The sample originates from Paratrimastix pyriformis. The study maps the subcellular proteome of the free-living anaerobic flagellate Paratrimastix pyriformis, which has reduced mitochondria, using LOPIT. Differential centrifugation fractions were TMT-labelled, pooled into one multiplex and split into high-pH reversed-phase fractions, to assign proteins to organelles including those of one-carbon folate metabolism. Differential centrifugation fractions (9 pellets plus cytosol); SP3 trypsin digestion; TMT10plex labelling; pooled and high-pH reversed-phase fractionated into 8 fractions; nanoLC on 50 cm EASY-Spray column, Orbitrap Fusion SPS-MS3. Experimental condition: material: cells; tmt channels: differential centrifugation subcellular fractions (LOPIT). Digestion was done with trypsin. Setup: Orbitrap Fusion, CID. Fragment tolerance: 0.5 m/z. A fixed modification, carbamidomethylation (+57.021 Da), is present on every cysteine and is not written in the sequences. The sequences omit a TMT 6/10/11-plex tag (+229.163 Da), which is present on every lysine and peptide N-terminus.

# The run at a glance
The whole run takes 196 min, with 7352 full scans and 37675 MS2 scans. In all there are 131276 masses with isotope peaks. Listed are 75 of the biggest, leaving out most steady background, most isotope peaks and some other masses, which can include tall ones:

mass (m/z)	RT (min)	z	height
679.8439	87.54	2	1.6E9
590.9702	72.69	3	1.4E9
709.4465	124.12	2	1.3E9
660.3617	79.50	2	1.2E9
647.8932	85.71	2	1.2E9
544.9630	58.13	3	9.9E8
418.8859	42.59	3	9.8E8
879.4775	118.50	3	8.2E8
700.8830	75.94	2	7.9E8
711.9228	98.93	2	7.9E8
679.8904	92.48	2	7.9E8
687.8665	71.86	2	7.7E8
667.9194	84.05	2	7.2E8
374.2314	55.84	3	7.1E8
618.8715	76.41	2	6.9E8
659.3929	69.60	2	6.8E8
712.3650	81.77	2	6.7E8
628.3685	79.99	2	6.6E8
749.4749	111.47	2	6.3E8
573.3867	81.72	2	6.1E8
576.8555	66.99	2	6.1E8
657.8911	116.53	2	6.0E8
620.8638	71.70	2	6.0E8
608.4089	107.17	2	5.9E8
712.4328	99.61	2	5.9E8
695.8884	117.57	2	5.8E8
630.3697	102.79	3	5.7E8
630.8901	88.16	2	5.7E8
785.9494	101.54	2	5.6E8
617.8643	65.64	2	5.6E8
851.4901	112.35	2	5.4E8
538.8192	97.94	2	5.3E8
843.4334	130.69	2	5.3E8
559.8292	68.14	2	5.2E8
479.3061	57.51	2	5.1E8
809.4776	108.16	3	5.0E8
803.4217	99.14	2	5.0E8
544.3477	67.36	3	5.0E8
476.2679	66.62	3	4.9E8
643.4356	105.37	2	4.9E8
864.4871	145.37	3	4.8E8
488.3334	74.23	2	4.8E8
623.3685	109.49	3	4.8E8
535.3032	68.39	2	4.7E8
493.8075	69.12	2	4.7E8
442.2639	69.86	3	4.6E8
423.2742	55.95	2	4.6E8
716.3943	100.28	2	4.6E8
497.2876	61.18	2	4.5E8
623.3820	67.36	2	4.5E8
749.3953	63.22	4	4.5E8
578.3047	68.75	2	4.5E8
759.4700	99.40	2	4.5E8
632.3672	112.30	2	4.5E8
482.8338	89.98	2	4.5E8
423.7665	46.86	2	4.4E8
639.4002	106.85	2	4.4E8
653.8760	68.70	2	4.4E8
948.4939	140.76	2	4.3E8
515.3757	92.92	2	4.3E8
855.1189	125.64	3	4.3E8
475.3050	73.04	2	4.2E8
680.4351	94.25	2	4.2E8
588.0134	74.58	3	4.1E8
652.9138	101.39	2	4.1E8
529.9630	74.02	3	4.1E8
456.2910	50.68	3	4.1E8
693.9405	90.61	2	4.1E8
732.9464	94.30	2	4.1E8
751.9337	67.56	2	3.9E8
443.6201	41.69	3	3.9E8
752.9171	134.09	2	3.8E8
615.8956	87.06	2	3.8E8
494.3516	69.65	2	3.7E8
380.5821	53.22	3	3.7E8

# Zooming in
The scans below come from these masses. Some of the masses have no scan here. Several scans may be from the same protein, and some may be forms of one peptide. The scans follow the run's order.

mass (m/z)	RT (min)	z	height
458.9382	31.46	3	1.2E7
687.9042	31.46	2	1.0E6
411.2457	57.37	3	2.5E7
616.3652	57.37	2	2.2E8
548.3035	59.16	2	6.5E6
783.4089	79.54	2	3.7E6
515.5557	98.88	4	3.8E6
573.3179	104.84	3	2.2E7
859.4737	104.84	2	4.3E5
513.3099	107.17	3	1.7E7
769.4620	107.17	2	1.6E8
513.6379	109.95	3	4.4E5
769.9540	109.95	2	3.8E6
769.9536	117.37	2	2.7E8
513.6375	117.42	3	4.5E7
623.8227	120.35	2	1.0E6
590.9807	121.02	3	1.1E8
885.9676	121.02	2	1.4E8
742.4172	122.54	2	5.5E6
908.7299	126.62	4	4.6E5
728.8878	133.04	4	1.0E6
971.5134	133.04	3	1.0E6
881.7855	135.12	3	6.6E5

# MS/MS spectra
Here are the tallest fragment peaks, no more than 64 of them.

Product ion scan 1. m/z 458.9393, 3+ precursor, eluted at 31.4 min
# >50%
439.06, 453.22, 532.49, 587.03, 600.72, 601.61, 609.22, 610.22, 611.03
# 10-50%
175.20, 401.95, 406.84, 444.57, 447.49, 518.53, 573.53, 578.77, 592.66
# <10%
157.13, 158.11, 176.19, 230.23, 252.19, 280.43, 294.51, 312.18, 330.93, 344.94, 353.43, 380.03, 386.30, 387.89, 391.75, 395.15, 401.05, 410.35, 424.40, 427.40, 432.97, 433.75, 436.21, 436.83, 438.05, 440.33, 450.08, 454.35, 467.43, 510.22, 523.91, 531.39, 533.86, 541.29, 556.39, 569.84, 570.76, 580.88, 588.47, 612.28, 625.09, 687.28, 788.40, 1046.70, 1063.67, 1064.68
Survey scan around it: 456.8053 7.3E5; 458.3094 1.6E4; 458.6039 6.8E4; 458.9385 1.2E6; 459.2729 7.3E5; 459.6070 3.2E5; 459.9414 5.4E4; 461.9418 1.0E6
Assignment: KTNNFHR
Confidence in the match: almost certain, 99%
Marked peaks:
158.11: y1-NH3
175.20: y1
312.18: y2
401.95: b3++
453.22: precursor-H2O+++
532.49: b5++
573.53: y4
600.72: b6++
687.28: y5
788.40: y6
1063.67: b5

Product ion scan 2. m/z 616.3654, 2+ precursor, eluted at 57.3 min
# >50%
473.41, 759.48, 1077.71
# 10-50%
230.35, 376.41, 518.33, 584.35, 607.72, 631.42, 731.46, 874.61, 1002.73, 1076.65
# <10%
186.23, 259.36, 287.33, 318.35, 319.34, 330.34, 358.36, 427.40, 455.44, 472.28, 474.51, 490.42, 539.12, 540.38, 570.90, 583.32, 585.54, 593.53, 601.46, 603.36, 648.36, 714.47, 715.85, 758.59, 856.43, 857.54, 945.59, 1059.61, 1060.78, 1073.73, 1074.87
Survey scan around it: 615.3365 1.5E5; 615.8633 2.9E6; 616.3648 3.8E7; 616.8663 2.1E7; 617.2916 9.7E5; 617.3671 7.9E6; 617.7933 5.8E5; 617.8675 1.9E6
Assignment: GACLQPK
Confidence in the match: almost certain, 99%
Marked peaks:
287.33: b1
330.34: a2
358.36: b2 or y1-H2O
376.41: y1
455.44: y2-H2O
473.41: y2
474.51: y2 isotope
490.42: a3
518.33: b3
583.32: y3-H2O
584.35: y3-NH3
585.54: y3-NH3 isotope
601.46: y3
603.36: a4
607.72: precursor-H2O++
631.42: b4
714.47: y4
731.46: a5
759.48: b5
874.61: y5
945.59: y6

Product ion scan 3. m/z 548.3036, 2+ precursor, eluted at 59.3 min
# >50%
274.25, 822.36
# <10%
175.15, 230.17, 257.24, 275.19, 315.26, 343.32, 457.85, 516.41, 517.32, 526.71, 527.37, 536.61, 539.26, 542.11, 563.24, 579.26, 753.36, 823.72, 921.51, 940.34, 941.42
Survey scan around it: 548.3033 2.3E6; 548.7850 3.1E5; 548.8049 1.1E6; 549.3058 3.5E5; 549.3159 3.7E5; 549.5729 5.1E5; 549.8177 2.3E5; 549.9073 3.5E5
Assignment: IGYGSDVR
Confidence in the match: almost certain, 98%
Marked peaks:
175.15: y1
257.24: y2-NH3
274.25: y2
315.26: a1
343.32: b1
539.26: precursor-H2O++
563.24: b3
753.36: y7
822.36: b6
921.51: b7

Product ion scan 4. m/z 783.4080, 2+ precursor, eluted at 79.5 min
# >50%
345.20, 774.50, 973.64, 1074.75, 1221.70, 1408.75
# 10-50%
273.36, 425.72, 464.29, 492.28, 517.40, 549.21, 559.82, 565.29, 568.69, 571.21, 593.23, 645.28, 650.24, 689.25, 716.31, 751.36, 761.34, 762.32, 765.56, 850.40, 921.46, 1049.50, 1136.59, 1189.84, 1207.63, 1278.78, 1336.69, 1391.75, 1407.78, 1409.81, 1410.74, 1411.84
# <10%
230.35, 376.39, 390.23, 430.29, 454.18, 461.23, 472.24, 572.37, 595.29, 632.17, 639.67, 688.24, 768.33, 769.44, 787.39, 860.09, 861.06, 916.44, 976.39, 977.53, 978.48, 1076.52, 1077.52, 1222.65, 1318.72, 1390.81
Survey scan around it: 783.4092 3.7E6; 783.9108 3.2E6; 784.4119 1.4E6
Assignment: DFTGEAAQSAALR
Confidence in the match: almost certain, 99%
Marked peaks:
345.20: b1
430.29: y4
464.29: a2
492.28: b2
517.40: y5
565.29: a3
593.23: b3
632.17: b4-H2O
645.28: y6
650.24: b4
716.31: y7
751.36: a5
761.34: b5-H2O
762.32: b5-H2O isotope
774.50: precursor-H2O++
787.39: y8
850.40: b6
916.44: y9
921.46: b7
973.64: y10
1049.50: b8
1074.75: y11
1136.59: b9
1207.63: b10
1221.70: y12
1222.65: y12 isotope
1278.78: b11
1391.75: b12

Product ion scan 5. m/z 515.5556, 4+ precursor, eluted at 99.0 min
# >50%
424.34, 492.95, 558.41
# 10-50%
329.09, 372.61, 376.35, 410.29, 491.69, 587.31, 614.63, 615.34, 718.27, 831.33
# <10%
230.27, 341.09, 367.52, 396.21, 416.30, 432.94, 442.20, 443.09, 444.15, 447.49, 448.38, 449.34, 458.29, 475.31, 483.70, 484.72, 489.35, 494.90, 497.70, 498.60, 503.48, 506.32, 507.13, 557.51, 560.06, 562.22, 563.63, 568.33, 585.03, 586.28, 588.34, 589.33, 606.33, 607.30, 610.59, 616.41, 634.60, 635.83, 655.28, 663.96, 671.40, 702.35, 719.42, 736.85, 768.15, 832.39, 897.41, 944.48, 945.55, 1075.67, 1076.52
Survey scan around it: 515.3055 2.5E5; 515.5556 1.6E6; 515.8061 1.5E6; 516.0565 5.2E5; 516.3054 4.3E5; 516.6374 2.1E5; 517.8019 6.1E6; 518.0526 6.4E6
Assignment: DLEMLLMHNKK
Confidence in the match: almost certain, 99%
Marked peaks:
367.52: y2++
372.61: y5+++
376.35: y1
410.29: y6+++
416.30: b5++
424.34: y3++
458.29: b2
491.69: y8+++
492.95: y4++
558.41: y5++
587.31: b3
588.34: b3 isotope
615.34: y6++
663.96: b9++
671.40: y7++
718.27: b4
719.42: b4 isotope
736.85: y8++
831.33: b5
832.39: b5 isotope
944.48: b6
1075.67: b7
1076.52: b7 isotope

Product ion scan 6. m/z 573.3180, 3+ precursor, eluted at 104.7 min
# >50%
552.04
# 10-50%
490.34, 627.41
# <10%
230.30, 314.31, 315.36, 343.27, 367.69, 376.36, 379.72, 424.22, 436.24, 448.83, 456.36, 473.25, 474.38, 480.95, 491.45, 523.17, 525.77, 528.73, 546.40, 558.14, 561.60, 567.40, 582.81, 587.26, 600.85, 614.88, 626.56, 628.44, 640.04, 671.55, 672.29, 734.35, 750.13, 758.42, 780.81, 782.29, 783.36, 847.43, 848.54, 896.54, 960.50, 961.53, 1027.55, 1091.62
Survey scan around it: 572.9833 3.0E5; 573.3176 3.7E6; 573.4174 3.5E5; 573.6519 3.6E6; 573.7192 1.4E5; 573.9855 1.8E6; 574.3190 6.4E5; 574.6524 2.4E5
Assignment: DLEM(+15.99)LLMHNK
Confidence in the match: almost certain, 99%
Marked peaks:
314.31: y3++
376.36: y1
379.72: y4++
480.95: b6++
490.34: y2
491.45: y2 isotope
546.40: b7++
567.40: precursor-H2O+++
614.88: b8++
627.41: y3
628.44: y3 isotope
734.35: b4
758.42: y4
847.43: b5
848.54: b5 isotope
960.50: b6
961.53: b6 isotope
1091.62: b7

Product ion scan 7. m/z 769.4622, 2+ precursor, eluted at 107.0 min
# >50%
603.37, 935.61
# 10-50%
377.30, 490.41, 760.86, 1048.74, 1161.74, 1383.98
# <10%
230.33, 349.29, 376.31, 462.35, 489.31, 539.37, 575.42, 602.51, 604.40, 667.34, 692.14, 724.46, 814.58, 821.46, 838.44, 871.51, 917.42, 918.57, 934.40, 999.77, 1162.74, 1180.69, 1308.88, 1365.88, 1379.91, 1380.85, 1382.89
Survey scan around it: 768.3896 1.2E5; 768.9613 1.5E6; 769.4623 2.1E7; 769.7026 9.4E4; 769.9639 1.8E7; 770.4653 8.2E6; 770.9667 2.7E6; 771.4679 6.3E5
Assignment: FLLPNGQYK
Confidence in the match: almost certain, 99%
Marked peaks:
349.29: a1
376.31: y1
377.30: b1
462.35: a2
490.41: b2
539.37: y2
575.42: a3
603.37: b3
604.40: b3 isotope
724.46: y4
814.58: b5
821.46: y5-NH3
838.44: y5
871.51: b6
918.57: y6-NH3
935.61: y6
999.77: b7
1048.74: y7
1161.74: y8
1162.74: b8

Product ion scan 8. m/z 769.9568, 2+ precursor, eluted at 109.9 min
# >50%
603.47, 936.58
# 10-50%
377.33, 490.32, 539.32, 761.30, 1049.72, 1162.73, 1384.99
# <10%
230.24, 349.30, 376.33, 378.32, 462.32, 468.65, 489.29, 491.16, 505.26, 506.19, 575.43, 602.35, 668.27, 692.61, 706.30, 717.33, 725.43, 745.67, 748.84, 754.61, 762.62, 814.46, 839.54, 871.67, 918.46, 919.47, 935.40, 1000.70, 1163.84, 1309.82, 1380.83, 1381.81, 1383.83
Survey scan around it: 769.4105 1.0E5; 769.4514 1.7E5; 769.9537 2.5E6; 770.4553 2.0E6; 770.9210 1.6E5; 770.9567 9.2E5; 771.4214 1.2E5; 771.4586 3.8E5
Against scan 7, this peptide measures about 0.99 Da heavier. Shared peaks include that scan's b1, b2, b3, b5, b6, y1 and y2.
Assignment: FLLPNGQ(+0.98)YK
Confidence in the match: almost certain, 99%
Marked peaks:
349.30: a1
376.33: y1
377.33: b1
378.32: b1 isotope
462.32: a2
490.32: b2
491.16: b2 isotope
539.32: y2
575.43: a3
603.47: b3
725.43: y4
761.30: precursor-H2O++
814.46: b5
839.54: y5
871.67: b6
919.47: y6-NH3
936.58: y6
1000.70: b7
1049.72: y7
1162.73: y8

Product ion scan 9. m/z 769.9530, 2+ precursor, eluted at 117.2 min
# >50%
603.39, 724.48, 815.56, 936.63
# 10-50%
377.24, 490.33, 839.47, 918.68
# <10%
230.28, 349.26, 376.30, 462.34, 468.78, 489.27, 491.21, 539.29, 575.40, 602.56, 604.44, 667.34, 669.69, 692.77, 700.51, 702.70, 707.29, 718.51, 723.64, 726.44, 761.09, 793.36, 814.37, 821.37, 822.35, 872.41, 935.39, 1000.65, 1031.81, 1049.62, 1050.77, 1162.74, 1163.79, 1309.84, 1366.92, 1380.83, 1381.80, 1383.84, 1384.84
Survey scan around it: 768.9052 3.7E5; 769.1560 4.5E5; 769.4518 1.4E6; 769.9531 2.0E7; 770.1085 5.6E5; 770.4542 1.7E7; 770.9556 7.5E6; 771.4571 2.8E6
Same precursor as scan 8, but 7 min later. A modification may sit on another residue here, which would move the fragments between the two sites. The peaks in common include scan 8's b3, b7, y1, y2, y5, y6, y7 and y8.
Assignment: FLLPN(+0.98)GQYK
Confidence in the match: almost certain, 99%
Marked peaks:
349.26: a1
376.30: y1
377.24: b1
462.34: a2
468.78: y6++
490.33: b2
491.21: b2 isotope
539.29: y2
575.40: a3
603.39: b3
604.44: b3 isotope
667.34: y3
700.51: b4
724.48: y4
761.09: precursor-H2O++
815.56: b5
839.47: y5
936.63: y6
1000.65: b7
1049.62: y7
1050.77: y7 isotope
1162.74: y8

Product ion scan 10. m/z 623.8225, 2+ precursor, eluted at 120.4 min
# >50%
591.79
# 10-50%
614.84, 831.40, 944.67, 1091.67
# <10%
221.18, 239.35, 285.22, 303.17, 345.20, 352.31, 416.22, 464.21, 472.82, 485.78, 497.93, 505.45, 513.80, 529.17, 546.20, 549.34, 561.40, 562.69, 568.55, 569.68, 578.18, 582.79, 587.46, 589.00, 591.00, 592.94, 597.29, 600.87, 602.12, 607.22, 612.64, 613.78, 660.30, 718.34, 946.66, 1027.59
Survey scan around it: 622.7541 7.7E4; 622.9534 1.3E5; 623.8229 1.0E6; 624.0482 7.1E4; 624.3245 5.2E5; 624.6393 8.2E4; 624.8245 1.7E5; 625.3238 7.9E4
Compared with scan 5, this peptide measures about 812.56 Da lighter. Recurring here: that scan's b3, b4, b5 and b6.
Assignment: DLEMLLM(+15.99)H
Confidence in the match: almost certain, 99%
Marked peaks:
285.22: y2-H2O
303.17: y2
416.22: y3
587.46: b3
614.84: precursor-H2O++
718.34: b4
831.40: b5
944.67: b6
1091.67: b7

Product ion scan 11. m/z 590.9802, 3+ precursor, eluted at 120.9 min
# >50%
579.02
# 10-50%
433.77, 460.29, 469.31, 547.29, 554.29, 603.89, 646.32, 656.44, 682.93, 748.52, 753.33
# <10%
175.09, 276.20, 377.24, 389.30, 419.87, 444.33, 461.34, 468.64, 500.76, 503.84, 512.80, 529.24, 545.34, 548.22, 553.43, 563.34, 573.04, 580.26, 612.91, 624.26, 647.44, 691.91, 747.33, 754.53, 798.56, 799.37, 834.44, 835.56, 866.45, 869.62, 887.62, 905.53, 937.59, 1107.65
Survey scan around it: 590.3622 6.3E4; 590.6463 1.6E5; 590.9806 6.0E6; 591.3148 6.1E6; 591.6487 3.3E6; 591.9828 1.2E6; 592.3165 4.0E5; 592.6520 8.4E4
Assignment: YCAEIASTVSALTR
Confidence in the match: almost certain, 99%
Marked peaks:
175.09: y1
276.20: y2
389.30: y3
433.77: b5++
444.33: y9-H2O++
460.29: y4
461.34: y4 isotope
469.31: b6++
503.84: b7-H2O++
512.80: b7++
547.29: y5
548.22: y5 isotope
554.29: b8-H2O++
563.34: b8++
603.89: b9-H2O++
612.91: b9++
624.26: b3
646.32: y6
656.44: b10++
682.93: b11-H2O++
691.91: b11++
747.33: y7
748.52: b12++
753.33: b4
754.53: b4 isotope
799.37: b13++
834.44: y8
835.56: y8 isotope
866.45: b5
905.53: y9
937.59: b6

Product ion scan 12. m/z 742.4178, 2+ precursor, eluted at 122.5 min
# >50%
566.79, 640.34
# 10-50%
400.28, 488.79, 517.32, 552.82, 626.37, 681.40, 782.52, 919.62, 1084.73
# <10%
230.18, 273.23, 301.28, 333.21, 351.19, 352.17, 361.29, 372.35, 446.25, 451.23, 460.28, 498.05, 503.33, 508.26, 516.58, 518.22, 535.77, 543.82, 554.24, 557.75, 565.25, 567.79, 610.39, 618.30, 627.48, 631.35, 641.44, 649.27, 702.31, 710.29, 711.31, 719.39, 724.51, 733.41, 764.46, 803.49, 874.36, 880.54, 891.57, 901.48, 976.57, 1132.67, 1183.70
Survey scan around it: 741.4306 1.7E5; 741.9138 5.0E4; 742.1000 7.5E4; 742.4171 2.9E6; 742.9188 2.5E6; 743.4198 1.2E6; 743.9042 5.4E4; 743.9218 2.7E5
Assignment: AVPLATHGGVFW
Confidence in the match: almost certain, 99%
Marked peaks:
301.28: b1
352.17: y2
372.35: a2
400.28: b2
451.23: y3
460.28: b7++
488.79: b8++
508.26: y4
517.32: b9++
565.25: y5
566.79: b10++
610.39: b4
640.34: b11++
681.40: b5
702.31: y6
733.41: precursor-H2O++
764.46: b6-H2O
782.52: b6
803.49: y7
901.48: b7-H2O
919.62: b7
976.57: b8
1084.73: y10
1132.67: b10

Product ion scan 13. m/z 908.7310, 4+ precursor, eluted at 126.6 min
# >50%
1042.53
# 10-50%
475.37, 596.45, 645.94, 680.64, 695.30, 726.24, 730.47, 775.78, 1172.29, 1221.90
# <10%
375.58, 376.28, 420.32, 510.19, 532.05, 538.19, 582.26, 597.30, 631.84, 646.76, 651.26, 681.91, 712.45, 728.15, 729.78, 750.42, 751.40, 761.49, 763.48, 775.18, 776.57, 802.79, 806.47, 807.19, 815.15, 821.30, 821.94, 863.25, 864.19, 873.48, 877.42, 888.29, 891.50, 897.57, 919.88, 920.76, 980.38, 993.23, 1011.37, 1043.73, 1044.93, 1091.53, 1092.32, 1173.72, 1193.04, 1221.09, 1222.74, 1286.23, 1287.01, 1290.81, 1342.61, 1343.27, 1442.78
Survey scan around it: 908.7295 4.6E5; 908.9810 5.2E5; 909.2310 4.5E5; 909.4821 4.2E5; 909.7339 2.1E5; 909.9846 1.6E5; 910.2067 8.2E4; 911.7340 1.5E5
Assignment: GNHIVAQLEVCVPFLNPNEQVGVIGESGNRR
Confidence in the match: almost certain, 99%
Marked peaks:
475.37: b7++
538.19: b3
596.45: b9++
645.94: b10++
651.26: b4
695.30: y19+++
726.24: b11++
728.15: y20+++
750.42: b5
751.40: b5 isotope
806.47: y15++
888.29: y8
1042.53: y19++
1173.72: b9-H2O

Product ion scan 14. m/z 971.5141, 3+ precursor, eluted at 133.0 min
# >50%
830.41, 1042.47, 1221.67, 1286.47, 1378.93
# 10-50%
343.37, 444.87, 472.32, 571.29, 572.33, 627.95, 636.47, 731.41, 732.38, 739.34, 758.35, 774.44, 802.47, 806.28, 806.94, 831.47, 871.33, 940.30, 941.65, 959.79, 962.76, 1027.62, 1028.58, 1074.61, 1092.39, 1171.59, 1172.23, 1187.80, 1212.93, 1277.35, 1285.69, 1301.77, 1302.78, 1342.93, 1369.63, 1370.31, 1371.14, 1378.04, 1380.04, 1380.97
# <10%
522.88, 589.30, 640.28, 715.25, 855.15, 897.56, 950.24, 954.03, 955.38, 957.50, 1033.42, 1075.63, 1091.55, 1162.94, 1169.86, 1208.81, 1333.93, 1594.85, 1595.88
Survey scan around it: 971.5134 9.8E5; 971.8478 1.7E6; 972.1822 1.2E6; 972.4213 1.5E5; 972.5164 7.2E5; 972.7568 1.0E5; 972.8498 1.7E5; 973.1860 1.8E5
Assignment: LEVCVPFLNPNEQVGVIGESGNRR
Confidence in the match: almost certain, 99%
Marked peaks:
343.37: b1
444.87: y8++
472.32: b2
522.88: y10++
571.29: b3 or y5-H2O
572.33: y5-NH3 or y11++
589.30: y5
636.47: y12++
731.41: b4
732.38: b4 isotope
758.35: y7-NH3 or y14++
802.47: a5
806.28: y15++
830.41: b5
831.47: b5 isotope
1027.62: y10-NH3
1028.58: y10-NH3 isotope
1042.47: y19++
1074.61: b7
1075.63: b7 isotope
1091.55: y20++
1162.94: b19++ or y21-H2O++
1169.86: b8-H2O
1171.59: y21++
1187.80: b8
1285.69: y23++
1301.77: b9
1302.78: b9 isotope
1369.63: b23++
1594.85: y15-NH3
1595.88: y15-NH3 isotope

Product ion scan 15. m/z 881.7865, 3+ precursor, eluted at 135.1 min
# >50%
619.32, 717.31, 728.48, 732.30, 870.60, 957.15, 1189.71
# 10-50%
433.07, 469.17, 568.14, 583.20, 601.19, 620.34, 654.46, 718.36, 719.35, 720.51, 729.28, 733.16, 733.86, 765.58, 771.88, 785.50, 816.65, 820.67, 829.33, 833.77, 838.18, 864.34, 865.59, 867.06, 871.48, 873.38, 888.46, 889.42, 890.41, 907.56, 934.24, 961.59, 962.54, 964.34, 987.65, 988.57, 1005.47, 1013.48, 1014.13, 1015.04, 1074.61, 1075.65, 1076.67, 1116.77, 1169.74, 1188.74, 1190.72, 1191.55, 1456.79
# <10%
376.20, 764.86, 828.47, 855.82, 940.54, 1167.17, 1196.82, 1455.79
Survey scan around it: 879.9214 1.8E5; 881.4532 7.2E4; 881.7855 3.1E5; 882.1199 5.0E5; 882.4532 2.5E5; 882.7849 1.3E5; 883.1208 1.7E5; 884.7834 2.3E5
Assignment: EVCVPFLNPNEQVGVIGESGNR
Confidence in the match: highly likely, 90%
Marked peaks:
433.07: y4
619.32: y6
620.34: y6 isotope
717.31: b4
718.36: b4 isotope
728.48: y14++
732.30: y7
733.16: y7 isotope
764.86: b11++
785.50: y15++
829.33: b12++
888.46: y9
961.59: b6
962.54: b6 isotope
964.34: y18++
987.65: y10
1013.48: y19++ or b16++
1074.61: b7
1188.74: b8
1455.79: y14
1456.79: y14 isotope

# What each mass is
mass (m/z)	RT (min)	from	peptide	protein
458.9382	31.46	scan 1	KTNNFHR	Ribosomal protein L32 (A0ABQ8UV44)
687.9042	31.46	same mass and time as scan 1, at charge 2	KTNNFHR	Ribosomal protein L32 (A0ABQ8UV44)
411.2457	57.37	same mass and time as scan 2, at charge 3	GACLQPK	Ribosomal protein L32 (A0ABQ8UV44)
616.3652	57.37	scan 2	GACLQPK	Ribosomal protein L32 (A0ABQ8UV44)
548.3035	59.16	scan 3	IGYGSDVR	Ribosomal protein L32 (A0ABQ8UV44)
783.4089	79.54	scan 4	DFTGEAAQSAALR	4-alpha-glucanotransferase (A0ABQ8UTR8)
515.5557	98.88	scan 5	DLEMLLMHNKK	Ribosomal protein L32 (A0ABQ8UV44)
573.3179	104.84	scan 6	DLEM(+15.99)LLMHNK	Ribosomal protein L32 (A0ABQ8UV44)
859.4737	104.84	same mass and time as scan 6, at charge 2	DLEM(+15.99)LLMHNK	Ribosomal protein L32 (A0ABQ8UV44)
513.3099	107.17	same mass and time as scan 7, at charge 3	FLLPNGQYK	Ribosomal protein L32 (A0ABQ8UV44)
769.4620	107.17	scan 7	FLLPNGQYK	Ribosomal protein L32 (A0ABQ8UV44)
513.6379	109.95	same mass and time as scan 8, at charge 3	FLLPNGQ(+0.98)YK	Ribosomal protein L32 (A0ABQ8UV44)
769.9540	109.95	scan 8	FLLPNGQ(+0.98)YK	Ribosomal protein L32 (A0ABQ8UV44)
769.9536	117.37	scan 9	FLLPN(+0.98)GQYK	Ribosomal protein L32 (A0ABQ8UV44)
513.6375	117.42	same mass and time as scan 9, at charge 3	FLLPN(+0.98)GQYK	Ribosomal protein L32 (A0ABQ8UV44)
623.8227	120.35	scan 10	DLEMLLM(+15.99)H	Ribosomal protein L32 (A0ABQ8UV44)
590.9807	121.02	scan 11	YCAEIASTVSALTR	Ribosomal protein L32 (A0ABQ8UV44)
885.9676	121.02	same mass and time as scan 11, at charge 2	YCAEIASTVSALTR	Ribosomal protein L32 (A0ABQ8UV44)
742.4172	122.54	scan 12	AVPLATHGGVFW	4-alpha-glucanotransferase (A0ABQ8UTR8)
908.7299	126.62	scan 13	GNHIVAQLEVCVPFLNPNEQVGVIGESGNRR	4-alpha-glucanotransferase (A0ABQ8UTR8)
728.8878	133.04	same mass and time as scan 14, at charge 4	LEVCVPFLNPNEQVGVIGESGNRR	4-alpha-glucanotransferase (A0ABQ8UTR8)
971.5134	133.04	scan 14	LEVCVPFLNPNEQVGVIGESGNRR	4-alpha-glucanotransferase (A0ABQ8UTR8)
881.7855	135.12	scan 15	EVCVPFLNPNEQVGVIGESGNR	4-alpha-glucanotransferase (A0ABQ8UTR8)

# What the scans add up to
- Scans 1, 2, 3, 5, 6, 7, 8, 9, 10 and 11: 8 peptides of Ribosomal protein L32 (PAPYR_203, A0ABQ8UV44). These scans cover residues 8-14, 43-57, 60-68 and 76-100 of its 127 residues.
- Scans 4, 12, 13, 14 and 15: 5 peptides of 4-alpha-glucanotransferase (PAPYR_1866, A0ABQ8UTR8). These scans cover residues 85-96, 153-165 and 183-213 of its 1027 residues.